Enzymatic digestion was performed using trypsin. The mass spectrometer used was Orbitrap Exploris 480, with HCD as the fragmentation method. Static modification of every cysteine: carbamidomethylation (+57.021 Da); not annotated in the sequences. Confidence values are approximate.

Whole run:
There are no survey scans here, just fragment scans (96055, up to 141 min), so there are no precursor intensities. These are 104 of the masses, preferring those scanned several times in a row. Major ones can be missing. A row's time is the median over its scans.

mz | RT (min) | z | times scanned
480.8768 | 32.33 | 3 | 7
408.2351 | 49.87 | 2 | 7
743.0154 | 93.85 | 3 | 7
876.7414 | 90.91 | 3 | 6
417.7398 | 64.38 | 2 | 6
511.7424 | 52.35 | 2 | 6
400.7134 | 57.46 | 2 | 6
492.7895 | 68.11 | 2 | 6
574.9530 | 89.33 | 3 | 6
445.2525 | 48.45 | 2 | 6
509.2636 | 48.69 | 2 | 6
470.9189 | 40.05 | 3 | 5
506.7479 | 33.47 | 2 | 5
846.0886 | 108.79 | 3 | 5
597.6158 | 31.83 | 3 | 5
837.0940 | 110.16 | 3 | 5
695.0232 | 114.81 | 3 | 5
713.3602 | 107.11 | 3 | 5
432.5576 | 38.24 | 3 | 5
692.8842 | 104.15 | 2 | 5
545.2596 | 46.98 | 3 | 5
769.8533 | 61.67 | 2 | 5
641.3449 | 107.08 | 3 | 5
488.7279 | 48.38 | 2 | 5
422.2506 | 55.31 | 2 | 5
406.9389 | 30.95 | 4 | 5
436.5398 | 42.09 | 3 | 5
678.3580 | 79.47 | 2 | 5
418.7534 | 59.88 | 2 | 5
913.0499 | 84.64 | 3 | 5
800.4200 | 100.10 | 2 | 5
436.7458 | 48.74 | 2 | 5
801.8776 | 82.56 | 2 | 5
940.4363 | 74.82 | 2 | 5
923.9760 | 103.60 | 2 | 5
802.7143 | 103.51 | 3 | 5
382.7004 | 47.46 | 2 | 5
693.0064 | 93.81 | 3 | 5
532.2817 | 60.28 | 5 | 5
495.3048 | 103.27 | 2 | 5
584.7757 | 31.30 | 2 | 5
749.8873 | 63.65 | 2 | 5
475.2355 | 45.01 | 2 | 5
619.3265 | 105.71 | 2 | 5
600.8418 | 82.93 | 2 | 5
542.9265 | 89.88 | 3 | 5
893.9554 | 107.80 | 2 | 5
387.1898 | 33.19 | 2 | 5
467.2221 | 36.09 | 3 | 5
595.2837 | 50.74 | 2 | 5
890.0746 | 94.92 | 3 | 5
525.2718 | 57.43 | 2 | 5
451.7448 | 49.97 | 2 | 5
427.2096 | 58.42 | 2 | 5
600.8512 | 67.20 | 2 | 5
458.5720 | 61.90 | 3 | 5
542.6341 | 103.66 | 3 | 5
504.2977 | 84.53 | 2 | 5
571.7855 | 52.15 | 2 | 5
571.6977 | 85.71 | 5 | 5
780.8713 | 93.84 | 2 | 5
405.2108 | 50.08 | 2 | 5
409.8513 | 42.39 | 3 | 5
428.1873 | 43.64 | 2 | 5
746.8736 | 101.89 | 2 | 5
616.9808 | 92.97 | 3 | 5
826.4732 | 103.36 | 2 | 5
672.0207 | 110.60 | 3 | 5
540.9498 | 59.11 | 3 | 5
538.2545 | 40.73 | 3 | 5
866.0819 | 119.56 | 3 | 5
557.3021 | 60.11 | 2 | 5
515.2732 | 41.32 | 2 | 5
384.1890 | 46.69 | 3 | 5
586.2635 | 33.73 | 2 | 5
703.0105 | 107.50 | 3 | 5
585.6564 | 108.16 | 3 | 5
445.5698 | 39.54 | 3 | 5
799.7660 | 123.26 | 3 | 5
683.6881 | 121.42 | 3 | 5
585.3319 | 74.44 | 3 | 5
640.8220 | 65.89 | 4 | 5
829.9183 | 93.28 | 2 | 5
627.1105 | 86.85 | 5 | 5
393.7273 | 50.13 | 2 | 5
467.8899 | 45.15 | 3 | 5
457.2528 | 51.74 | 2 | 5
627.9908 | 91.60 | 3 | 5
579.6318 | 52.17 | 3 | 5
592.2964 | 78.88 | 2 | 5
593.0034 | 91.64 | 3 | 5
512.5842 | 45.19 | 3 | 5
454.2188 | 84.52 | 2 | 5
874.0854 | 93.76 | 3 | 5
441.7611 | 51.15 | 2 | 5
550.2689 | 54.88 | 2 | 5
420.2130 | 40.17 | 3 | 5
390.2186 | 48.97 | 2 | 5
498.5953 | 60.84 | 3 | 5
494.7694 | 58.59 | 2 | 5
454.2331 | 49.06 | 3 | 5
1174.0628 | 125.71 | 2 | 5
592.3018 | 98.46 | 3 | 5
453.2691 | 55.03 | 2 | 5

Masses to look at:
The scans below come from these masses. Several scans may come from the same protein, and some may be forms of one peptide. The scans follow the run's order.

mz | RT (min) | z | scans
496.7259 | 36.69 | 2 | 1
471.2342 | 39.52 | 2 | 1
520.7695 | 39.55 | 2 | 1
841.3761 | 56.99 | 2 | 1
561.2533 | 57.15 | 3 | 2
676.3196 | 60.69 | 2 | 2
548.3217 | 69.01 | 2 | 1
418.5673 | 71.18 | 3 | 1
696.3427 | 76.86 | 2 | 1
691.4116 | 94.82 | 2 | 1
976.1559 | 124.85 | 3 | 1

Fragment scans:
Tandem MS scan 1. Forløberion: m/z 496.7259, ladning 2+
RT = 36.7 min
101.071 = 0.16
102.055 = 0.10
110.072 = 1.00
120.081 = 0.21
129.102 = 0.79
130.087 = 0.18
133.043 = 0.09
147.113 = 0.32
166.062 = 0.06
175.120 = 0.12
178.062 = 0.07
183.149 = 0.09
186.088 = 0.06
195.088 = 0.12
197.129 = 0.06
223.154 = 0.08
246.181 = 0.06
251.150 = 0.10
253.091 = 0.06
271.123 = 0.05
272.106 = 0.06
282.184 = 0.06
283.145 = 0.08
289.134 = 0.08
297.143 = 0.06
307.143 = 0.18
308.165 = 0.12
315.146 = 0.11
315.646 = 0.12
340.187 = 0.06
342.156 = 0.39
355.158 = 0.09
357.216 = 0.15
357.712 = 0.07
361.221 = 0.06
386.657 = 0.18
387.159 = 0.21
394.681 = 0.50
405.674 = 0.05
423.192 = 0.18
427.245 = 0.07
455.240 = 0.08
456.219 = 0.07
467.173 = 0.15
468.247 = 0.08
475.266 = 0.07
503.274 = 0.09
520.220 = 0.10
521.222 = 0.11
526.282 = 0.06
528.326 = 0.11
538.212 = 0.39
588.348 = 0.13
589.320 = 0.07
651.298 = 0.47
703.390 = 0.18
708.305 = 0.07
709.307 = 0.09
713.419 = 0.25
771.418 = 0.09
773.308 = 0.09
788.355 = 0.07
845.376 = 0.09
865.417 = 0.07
Best hit: FGHLACCK
Probability correct: 99%
Source protein: Pyridoxine oxidase protein (RL1873, Q1MI43, Rhizobium johnstonii)
Fragment annotation: 110.072 (imm(H)), 120.081 (imm(F)), 129.102 (y1-H2O), 130.087 (y1-NH3), 133.043 (imm(C(cam))), 147.113 (y1), 195.088 (int GH), 223.154 (int HL-CO), 251.150 (int HL), 289.134 (y2-H2O), 307.143 (y2), 342.156 (b3), 394.681 (y6++), 423.192 (y7++), 427.245 (a4), 455.240 (b4), 467.173 (y3), 526.282 (b5), 538.212 (y4), 651.298 (y5), 788.355 (y6), 845.376 (y7)

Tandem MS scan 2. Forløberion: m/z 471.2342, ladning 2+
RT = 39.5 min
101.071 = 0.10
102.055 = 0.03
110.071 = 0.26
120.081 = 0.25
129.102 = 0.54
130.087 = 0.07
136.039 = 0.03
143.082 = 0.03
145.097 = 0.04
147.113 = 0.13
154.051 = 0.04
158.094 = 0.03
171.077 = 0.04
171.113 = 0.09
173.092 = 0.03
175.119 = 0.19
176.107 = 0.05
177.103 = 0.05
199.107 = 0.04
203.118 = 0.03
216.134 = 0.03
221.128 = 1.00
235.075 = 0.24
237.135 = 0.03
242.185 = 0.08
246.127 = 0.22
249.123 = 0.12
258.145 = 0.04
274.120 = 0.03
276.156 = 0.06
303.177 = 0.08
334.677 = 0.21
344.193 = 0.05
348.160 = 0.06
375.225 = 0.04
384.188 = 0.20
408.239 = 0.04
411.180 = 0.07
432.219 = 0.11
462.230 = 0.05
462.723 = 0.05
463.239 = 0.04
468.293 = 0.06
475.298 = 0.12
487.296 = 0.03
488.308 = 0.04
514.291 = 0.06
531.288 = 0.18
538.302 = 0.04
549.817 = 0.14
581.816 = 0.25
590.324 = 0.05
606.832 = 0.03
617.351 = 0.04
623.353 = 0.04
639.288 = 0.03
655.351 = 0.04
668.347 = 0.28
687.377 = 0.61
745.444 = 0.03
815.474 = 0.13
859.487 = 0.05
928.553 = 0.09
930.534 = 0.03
Best hit: CLHVEQR
Probability correct: 95%
Source protein: Pyridoxine oxidase protein (RL1873, Q1MI43, Rhizobium johnstonii)
Fragment annotation: 101.071 (imm(Q)), 102.055 (imm(E)), 110.071 (imm(H)), 158.094 (y1-NH3), 175.119 (y1), 246.127 (a2), 274.120 (b2), 303.177 (y2), 334.677 (y5++), 411.180 (b3), 432.219 (y3), 462.230 (prec-H2O++), 462.723 (prec-NH3++), 531.288 (y4), 639.288 (b5), 668.347 (y5)

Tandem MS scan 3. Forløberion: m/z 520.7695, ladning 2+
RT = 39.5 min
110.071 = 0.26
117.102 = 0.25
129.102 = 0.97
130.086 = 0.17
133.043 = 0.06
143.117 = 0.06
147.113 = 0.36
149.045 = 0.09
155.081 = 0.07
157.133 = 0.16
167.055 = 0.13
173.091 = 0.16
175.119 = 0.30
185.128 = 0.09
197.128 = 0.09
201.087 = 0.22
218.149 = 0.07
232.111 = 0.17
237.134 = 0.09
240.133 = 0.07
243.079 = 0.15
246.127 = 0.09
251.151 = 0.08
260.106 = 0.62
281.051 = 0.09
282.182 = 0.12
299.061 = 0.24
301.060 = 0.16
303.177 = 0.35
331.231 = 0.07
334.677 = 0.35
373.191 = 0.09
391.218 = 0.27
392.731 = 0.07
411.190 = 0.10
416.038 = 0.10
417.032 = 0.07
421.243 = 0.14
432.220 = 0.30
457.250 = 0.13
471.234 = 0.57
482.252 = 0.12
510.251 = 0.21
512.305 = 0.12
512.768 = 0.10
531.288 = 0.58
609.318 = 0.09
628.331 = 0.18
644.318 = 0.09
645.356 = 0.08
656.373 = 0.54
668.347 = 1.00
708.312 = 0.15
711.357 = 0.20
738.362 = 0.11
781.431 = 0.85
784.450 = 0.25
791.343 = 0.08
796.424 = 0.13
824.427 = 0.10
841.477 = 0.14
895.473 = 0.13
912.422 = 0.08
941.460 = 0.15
Relative to scan 2, the neutral mass is about 99.07 Da heavier. Shared peaks include scan 2's y1, y2, y3, y4, y5 and y5++. Moved by the same mass: scan 2's b2 to 373.191 (b3 here), b3 to 510.251 (b4 here), b5 to 738.362 (b6 here).
Best hit: VCLHVEQR
Probability correct: 99%
Source protein: Pyridoxine oxidase protein (RL1873, Q1MI43, Rhizobium johnstonii)
Fragment annotation: 110.071 (imm(H)), 133.043 (imm(C(cam))), 175.119 (y1), 232.111 (a2), 237.134 (int HV), 251.151 (int LH), 260.106 (b2), 303.177 (y2), 334.677 (y5++), 373.191 (b3), 391.218 (y6++), 432.220 (y3), 471.234 (y7++), 482.252 (a4), 510.251 (b4), 531.288 (y4), 609.318 (b5), 668.347 (y5), 738.362 (b6), 781.431 (y6), 941.460 (y7)

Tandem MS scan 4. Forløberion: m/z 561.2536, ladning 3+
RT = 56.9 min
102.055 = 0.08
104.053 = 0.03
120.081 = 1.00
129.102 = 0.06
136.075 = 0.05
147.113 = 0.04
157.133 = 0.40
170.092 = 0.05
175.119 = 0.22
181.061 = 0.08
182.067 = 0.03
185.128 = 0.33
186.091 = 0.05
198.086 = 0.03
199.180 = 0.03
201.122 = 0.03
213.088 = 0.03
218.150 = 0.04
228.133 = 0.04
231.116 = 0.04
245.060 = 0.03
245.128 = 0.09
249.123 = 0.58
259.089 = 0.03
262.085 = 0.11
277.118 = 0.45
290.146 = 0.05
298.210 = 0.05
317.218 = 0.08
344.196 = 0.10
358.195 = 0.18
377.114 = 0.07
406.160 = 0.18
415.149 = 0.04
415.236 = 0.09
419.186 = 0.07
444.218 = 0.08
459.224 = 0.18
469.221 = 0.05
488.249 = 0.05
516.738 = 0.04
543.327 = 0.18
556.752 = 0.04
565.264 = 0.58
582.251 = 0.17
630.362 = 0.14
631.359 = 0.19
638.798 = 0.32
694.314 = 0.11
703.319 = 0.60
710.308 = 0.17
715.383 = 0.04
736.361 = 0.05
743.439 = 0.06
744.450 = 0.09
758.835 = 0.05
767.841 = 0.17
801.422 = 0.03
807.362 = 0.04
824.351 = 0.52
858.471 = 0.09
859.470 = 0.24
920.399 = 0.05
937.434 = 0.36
Best hit: FEEFPDSDARPSER
Probability correct: 99%
Source protein: Pyridoxine oxidase protein (RL1873, Q1MI43, Rhizobium johnstonii)
Fragment annotation: 102.055 (imm(E)), 120.081 (imm(F)), 175.119 (y1), 213.088 (int PD), 245.128 (int FP), 249.123 (a2), 277.118 (b2), 358.195 (y6++), 406.160 (b3), 459.224 (y8++), 488.249 (y4), 516.738 (y9++), 556.752 (y10-NH3++), 565.264 (y10++), 638.798 (y11++), 694.314 (y12-H2O++), 703.319 (y12++), 715.383 (y6), 758.835 (y13-H2O++), 767.841 (y13++)
Likely co-fragmented peptide: NM[Oxidation]DLSPTGIR (2+), giving 262.085 (b2), 377.114 (b3), 543.327 (y5), 743.439 (y7), 858.471 (y8)

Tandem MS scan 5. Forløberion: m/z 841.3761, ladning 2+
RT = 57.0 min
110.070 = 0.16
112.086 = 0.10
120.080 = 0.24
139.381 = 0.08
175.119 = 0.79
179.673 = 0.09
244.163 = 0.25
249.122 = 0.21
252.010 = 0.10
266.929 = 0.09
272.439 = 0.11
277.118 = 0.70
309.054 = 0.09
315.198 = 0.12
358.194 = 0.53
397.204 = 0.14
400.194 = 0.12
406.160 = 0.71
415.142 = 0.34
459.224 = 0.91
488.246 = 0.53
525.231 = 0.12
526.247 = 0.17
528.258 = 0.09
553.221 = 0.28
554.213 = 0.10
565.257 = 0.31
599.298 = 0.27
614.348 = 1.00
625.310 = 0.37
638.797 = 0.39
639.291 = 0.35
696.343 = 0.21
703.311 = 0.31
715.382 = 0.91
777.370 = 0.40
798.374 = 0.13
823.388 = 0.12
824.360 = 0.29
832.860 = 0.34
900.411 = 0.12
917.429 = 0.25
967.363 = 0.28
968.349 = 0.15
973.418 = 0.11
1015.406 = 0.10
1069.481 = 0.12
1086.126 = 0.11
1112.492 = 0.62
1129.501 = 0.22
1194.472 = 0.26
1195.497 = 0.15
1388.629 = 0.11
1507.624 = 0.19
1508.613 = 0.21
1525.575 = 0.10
The same neutral mass as scan 4, in a different charge state and at about the same time. The peaks in common include scan 4's b3, y1, y4, y6, y8++, y10++, y11++ and y12++.
Best hit: FEEFPDSDARPSER
Probability correct: 99%
Source protein: Pyridoxine oxidase protein (RL1873, Q1MI43, Rhizobium johnstonii)
Fragment annotation: 112.086 (imm(R-NH3)), 120.080 (imm(F)), 175.119 (y1), 249.122 (a2), 277.118 (b2), 406.160 (b3), 415.142 (int PDSD), 459.224 (y8++), 488.246 (y4), 525.231 (a4), 553.221 (b4), 565.257 (y10++), 638.797 (y11++), 703.311 (y12++), 715.382 (y6), 832.860 (prec-NH3++), 900.411 (y8-NH3), 917.429 (y8), 967.363 (b8), 1112.492 (y10-NH3), 1129.501 (y10), 1388.629 (y12-NH3), 1507.624 (b13)

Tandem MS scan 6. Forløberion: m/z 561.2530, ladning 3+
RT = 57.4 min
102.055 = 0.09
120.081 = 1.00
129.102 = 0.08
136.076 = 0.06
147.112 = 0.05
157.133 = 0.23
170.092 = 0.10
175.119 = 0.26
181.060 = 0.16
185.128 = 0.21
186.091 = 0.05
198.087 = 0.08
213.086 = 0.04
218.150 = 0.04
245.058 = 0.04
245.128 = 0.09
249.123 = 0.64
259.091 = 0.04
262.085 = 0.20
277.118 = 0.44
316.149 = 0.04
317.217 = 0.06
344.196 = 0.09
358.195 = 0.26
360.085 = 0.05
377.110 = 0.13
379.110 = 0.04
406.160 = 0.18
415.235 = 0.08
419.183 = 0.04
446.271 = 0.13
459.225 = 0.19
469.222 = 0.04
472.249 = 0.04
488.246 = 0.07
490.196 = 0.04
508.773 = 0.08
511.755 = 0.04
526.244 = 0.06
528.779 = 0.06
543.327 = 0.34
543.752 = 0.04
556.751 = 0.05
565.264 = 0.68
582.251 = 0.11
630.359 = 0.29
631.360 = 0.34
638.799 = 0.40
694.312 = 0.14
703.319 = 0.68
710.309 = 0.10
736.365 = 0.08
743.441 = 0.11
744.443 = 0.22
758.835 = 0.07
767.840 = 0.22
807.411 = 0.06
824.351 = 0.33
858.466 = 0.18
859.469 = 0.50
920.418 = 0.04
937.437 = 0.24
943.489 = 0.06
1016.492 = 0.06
The same neutral mass as scan 5, in a different charge state and at about the same time. Shared peaks include scan 5's b2, b3, y1, y4, y8++, y10++, y11++ and y12++.
Best hit: FEEFPDSDARPSER
Probability correct: 99%
Source protein: Pyridoxine oxidase protein (RL1873, Q1MI43, Rhizobium johnstonii)
Fragment annotation: 102.055 (imm(E)), 120.081 (imm(F)), 175.119 (y1), 213.086 (int PD), 245.128 (int FP), 249.123 (a2), 259.091 (int EE), 277.118 (b2), 358.195 (y6++), 406.160 (b3), 459.225 (y8++), 488.246 (y4), 556.751 (y10-NH3++), 565.264 (y10++), 638.799 (y11++), 694.312 (y12-H2O++), 703.319 (y12++), 758.835 (y13-H2O++), 767.840 (y13++)
Likely co-fragmented peptide: NM[Oxidation]DLSPTGIR (2+), giving 262.085 (b2), 377.110 (b3), 446.271 (y4), 490.196 (b4), 543.327 (y5), 630.359 (y6), 743.441 (y7), 858.466 (y8)

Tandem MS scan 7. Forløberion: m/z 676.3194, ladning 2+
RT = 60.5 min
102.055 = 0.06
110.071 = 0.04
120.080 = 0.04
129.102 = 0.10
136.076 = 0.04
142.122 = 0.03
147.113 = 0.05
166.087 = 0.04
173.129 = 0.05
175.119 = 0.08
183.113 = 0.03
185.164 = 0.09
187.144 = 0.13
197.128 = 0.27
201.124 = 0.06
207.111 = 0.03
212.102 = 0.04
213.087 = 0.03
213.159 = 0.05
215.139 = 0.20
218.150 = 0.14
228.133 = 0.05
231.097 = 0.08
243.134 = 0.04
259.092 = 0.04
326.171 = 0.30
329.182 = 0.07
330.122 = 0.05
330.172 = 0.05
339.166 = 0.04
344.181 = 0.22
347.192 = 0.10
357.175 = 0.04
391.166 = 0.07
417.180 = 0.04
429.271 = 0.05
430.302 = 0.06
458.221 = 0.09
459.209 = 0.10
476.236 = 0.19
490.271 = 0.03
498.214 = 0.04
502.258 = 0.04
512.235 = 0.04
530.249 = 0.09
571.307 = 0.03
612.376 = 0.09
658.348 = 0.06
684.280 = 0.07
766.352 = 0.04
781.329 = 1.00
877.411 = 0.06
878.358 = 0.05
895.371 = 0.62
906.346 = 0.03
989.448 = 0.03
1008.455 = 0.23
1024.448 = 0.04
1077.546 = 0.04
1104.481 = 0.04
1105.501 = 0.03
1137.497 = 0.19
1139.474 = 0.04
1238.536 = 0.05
Best hit: LTEINPGECYR
Probability correct: 99%
Source protein: Pyridoxine oxidase protein (RL1873, Q1MI43, Rhizobium johnstonii)
Fragment annotation: 102.055 (imm(E)), 136.076 (imm(Y)), 175.119 (y1), 187.144 (a2), 197.128 (b2-H2O), 212.102 (int NP), 213.087 (int TE-H2O), 215.139 (b2), 228.133 (int IN), 231.097 (int TE), 243.134 (int EI), 326.171 (b3-H2O), 339.166 (int EIN-H2O), 344.181 (b3), 357.175 (int EIN), 391.166 (y6++), 458.221 (int TEIN), 498.214 (y3), 571.307 (b5), 684.280 (y5), 781.329 (y6), 895.371 (y7), 1008.455 (y8), 1137.497 (y9), 1238.536 (y10)

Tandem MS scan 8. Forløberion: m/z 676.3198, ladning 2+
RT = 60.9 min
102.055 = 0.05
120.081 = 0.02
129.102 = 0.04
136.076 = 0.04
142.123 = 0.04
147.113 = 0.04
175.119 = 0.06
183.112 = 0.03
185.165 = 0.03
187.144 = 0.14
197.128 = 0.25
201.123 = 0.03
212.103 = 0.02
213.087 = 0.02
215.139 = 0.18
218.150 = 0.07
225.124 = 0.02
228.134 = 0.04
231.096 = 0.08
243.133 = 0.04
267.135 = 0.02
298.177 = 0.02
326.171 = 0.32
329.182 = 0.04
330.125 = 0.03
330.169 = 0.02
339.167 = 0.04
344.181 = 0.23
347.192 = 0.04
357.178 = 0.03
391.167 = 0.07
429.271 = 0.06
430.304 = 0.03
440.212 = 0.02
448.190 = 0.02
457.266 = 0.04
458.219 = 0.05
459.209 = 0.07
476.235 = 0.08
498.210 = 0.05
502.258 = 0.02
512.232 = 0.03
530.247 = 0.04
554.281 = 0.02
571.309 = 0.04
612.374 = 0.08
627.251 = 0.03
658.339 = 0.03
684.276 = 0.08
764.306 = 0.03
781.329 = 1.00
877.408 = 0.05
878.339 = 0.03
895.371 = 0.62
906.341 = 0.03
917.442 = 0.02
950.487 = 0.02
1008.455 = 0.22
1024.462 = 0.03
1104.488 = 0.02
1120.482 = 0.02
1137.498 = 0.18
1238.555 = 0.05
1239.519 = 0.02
The same precursor as scan 7 and at about the same time. Recurring here: scan 7's y3, y5, y6, y6++, y7, y8, y9 and y10.
Best hit: LTEINPGECYR
Probability correct: 99%
Source protein: Pyridoxine oxidase protein (RL1873, Q1MI43, Rhizobium johnstonii)
Fragment annotation: 102.055 (imm(E)), 136.076 (imm(Y)), 175.119 (y1), 187.144 (a2), 197.128 (b2-H2O), 212.103 (int NP), 213.087 (int TE-H2O), 215.139 (b2), 225.124 (int EI-H2O), 228.134 (int IN), 231.096 (int TE), 243.133 (int EI), 326.171 (b3-H2O), 339.167 (int EIN-H2O), 344.181 (b3), 357.178 (int EIN), 391.167 (y6++), 429.271 (a4), 448.190 (y7++), 457.266 (b4), 498.210 (y3), 554.281 (b5-NH3), 571.309 (b5), 627.251 (y4), 684.276 (y5), 764.306 (y6-NH3), 781.329 (y6), 878.339 (y7-NH3), 895.371 (y7), 1008.455 (y8), 1137.498 (y9), 1238.555 (y10)

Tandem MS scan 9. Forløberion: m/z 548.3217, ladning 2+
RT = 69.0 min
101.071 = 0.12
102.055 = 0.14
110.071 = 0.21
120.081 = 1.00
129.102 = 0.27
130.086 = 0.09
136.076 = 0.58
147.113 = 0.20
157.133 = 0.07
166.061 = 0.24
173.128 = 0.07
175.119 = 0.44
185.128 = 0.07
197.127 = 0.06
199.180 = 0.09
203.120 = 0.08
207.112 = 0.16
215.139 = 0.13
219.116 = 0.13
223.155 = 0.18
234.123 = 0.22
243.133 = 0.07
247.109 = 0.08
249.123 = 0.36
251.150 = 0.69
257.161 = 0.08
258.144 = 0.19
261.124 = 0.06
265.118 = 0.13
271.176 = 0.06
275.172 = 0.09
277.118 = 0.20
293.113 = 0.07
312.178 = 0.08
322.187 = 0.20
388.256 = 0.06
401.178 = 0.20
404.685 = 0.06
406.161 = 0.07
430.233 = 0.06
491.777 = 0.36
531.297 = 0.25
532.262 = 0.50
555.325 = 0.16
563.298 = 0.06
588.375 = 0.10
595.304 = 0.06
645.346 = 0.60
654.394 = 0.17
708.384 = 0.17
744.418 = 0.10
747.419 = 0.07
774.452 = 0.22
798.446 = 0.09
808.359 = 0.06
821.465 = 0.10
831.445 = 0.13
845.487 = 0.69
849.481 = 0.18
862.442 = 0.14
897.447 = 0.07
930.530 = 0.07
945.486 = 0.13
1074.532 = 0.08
Best hit: LHAWSLLQK
Probability correct: 98%
Source protein: Pyridoxine oxidase protein (RL1873, Q1MI43, Rhizobium johnstonii)
Fragment annotation: 101.071 (imm(Q)), 110.071 (imm(H)), 129.102 (y1-H2O), 130.086 (y1-NH3), 147.113 (y1), 223.155 (a2), 251.150 (b2), 257.161 (y2-H2O), 258.144 (y2-NH3), 275.172 (y2), 322.187 (b3), 388.256 (y3), 491.777 (y8++), 588.375 (y5), 595.304 (b5), 708.384 (b6), 774.452 (y6), 821.465 (b7), 845.487 (y7)
Likely co-fragmented peptide: FEEYENSVLGYHR (3+), giving 175.119 (y1), 277.118 (b2), 312.178 (y2), 406.161 (b3), 532.262 (y4), 645.346 (y5), 744.418 (y6), 831.445 (y7), 945.486 (y8), 1074.532 (y9)

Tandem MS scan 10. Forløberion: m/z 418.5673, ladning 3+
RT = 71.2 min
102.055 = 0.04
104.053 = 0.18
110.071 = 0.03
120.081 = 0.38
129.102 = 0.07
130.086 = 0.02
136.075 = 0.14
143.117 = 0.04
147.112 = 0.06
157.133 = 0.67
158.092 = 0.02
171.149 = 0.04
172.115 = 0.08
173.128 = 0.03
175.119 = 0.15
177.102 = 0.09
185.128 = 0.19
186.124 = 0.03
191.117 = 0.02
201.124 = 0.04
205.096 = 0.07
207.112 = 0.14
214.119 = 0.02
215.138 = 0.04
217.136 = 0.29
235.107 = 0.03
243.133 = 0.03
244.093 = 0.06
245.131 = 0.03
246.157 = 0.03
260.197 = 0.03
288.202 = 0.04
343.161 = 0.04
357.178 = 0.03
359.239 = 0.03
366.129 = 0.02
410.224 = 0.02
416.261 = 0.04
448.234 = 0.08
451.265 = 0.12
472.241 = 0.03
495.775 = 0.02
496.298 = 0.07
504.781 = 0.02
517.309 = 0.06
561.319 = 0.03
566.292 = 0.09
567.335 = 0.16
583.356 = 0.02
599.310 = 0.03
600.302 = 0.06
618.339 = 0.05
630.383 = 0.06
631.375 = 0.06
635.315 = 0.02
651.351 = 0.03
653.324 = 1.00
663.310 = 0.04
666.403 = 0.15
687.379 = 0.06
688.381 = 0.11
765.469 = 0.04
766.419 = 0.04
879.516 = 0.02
Best hit: unknown
Seems to contain ions of: MIENVVAHLAR (3+), giving 175.119 (y1), 245.131 (b2), 246.157 (y2), 359.239 (y3), 496.298 (y4), 567.335 (y5), 666.403 (y6), 765.469 (y7), 879.516 (y8)

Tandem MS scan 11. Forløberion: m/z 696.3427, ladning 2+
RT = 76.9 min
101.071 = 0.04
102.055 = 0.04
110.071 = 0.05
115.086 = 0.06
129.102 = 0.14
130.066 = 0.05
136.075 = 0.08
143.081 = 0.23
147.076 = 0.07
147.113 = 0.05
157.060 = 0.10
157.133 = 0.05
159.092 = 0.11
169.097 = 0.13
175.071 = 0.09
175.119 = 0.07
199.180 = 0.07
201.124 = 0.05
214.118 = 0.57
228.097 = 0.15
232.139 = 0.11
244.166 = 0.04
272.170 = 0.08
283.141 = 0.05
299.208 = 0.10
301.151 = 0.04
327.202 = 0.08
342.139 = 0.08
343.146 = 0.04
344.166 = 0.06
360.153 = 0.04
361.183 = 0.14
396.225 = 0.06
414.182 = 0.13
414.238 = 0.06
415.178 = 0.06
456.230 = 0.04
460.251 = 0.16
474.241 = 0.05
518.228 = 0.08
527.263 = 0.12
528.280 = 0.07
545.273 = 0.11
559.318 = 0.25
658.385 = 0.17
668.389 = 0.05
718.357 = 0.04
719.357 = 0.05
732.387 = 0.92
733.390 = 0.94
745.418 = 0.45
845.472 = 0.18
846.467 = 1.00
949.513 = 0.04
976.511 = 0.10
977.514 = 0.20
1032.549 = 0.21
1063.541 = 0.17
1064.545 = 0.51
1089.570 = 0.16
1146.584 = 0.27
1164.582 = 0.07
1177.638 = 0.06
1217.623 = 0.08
Best hit: SSAGGWTSVVVEGR
Probability correct: 90%
Source protein: Pyridoxine oxidase protein (RL1873, Q1MI43, Rhizobium johnstonii)
Fragment annotation: 102.055 (imm(E)), 147.076 (a2), 157.060 (b2-H2O), 159.092 (imm(W)), 175.071 (b2), 175.119 (y1), 228.097 (b3-H2O), 232.139 (y2), 342.139 (b5-H2O), 360.153 (b5), 361.183 (y3), 460.251 (y4), 559.318 (y5), 658.385 (y6), 745.418 (y7), 846.467 (y8), 1032.549 (y9), 1089.570 (y10), 1146.584 (y11), 1217.623 (y12)
Likely co-fragmented peptide: AAALSMIPTSTGAAK (2+), giving 143.081 (b2), 147.113 (y1), 214.118 (b3), 327.202 (b4), 545.273 (b6), 732.387 (y8), 845.472 (y9), 976.511 (y10), 1063.541 (y11)

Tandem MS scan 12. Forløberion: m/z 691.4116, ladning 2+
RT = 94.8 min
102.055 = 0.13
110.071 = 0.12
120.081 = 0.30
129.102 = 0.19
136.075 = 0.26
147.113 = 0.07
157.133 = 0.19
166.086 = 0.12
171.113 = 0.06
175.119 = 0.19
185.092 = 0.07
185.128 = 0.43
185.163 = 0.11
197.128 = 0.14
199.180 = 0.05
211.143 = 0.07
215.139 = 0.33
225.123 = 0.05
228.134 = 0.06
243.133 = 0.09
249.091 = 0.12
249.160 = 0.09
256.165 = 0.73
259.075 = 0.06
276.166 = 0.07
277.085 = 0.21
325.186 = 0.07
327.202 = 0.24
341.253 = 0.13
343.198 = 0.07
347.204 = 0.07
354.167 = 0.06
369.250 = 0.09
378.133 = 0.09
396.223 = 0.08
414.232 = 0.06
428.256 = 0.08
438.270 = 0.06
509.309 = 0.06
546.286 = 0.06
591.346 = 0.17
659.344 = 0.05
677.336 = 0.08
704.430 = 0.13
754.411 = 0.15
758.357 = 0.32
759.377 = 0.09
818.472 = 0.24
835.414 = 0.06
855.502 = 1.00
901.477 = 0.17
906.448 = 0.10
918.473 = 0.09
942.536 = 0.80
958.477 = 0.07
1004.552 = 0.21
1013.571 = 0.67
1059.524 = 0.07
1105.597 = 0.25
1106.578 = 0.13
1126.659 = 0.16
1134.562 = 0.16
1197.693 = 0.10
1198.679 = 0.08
Best hit: IAALASPGQLLATR
Probability correct: 99%
Source protein: Conserved hypothetical exported protein (pRL110332, Q1M655, Rhizobium johnstonii)
Fragment annotation: 157.133 (a2), 175.119 (y1), 185.092 (int SP), 185.128 (b2), 256.165 (b3), 276.166 (y2), 327.202 (int AALA), 341.253 (a4), 343.198 (int ALAS), 347.204 (y3), 369.250 (b4), 396.223 (int PGQL), 428.256 (y8++), 509.309 (b6-H2O), 855.502 (y8), 942.536 (y9), 1013.571 (y10), 1126.659 (y11), 1197.693 (y12)

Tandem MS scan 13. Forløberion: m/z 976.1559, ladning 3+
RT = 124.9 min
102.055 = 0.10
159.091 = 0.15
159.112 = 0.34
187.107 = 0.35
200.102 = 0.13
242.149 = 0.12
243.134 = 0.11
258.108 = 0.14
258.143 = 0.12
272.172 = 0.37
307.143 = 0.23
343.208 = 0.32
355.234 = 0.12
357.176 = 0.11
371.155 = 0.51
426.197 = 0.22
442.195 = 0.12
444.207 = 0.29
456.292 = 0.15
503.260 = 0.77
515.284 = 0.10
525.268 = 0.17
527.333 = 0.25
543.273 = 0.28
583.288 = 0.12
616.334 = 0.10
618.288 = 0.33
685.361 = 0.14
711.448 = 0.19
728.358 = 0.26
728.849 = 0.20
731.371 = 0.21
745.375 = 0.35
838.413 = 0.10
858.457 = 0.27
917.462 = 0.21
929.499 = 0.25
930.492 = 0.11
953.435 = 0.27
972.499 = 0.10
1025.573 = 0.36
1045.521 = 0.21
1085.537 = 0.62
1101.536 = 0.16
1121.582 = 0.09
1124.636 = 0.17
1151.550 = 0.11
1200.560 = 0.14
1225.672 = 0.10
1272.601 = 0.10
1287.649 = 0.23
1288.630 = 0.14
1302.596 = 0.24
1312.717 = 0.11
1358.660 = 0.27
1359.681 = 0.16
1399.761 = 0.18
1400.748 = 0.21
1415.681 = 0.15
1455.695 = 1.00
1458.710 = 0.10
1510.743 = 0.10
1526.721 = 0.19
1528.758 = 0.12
Best hit: SVAGEVPLYEIELAPSADPAWIDPVCK
Probability correct: 99%
Source protein: Conserved hypothetical exported protein (pRL110332, Q1M655, Rhizobium johnstonii)
Fragment annotation: 102.055 (imm(E)), 159.091 (imm(W)), 159.112 (a2), 187.107 (b2), 243.134 (int EI), 258.108 (int AGE), 258.143 (b3), 307.143 (y2), 357.176 (int VAGE), 371.155 (int PSAD), 426.197 (b5-H2O), 444.207 (b5), 503.260 (y4), 515.284 (a6), 525.268 (b6-H2O), 543.273 (b6), 583.288 (int PAWID), 616.334 (int PLYEI), 618.288 (y5), 728.358 (y13++), 731.371 (y6), 745.375 (int PLYEIE), 917.462 (y7), 1045.521 (b10), 1085.537 (y9), 1200.560 (y10), 1287.649 (b12), 1358.660 (y12), 1400.748 (b13), 1455.695 (y13), 1526.721 (y14)
Likely co-fragmented peptide: AGLIQDSPNYQDIISSTVDAQALALAPR (3+), giving 242.149 (b3), 272.172 (y2), 343.208 (y3), 355.234 (b4), 456.292 (y4), 711.448 (y7), 1025.573 (y10), 1124.636 (y11), 1302.596 (b12), 1312.717 (y13), 1415.681 (b13), 1528.758 (b14)

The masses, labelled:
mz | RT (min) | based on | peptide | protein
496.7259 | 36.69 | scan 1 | FGHLACCK | Pyridoxine oxidase protein (Q1MI43)
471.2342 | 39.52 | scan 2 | CLHVEQR | Pyridoxine oxidase protein (Q1MI43)
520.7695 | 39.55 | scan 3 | VCLHVEQR | Pyridoxine oxidase protein (Q1MI43)
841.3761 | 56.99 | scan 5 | FEEFPDSDARPSER | Pyridoxine oxidase protein (Q1MI43)
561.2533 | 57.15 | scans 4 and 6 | FEEFPDSDARPSER | Pyridoxine oxidase protein (Q1MI43)
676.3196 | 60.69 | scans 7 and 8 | LTEINPGECYR | Pyridoxine oxidase protein (Q1MI43)
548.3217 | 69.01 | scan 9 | LHAWSLLQK | Pyridoxine oxidase protein (Q1MI43)
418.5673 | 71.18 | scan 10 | not assigned | -
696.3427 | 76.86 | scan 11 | SSAGGWTSVVVEGR | Pyridoxine oxidase protein (Q1MI43)
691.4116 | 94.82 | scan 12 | IAALASPGQLLATR | Conserved hypothetical exported protein (Q1M655)
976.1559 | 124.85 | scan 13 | SVAGEVPLYEIELAPSADPAWIDPVCK | Conserved hypothetical exported protein (Q1M655)

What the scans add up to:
- Scans 1, 2, 3, 4, 5, 6, 7, 8, 9 and 11: 7 peptides of Pyridoxine oxidase protein (RL1873, Q1MI43, Rhizobium johnstonii). These scans cover residues 5-15, 22-29 and 66-110 of its 152 residues.
- Scans 12 and 13: 2 peptides of Conserved hypothetical exported protein (pRL110332, Q1M655, Rhizobium johnstonii). These scans cover residues 120-133 and 156-182 of its 220 residues.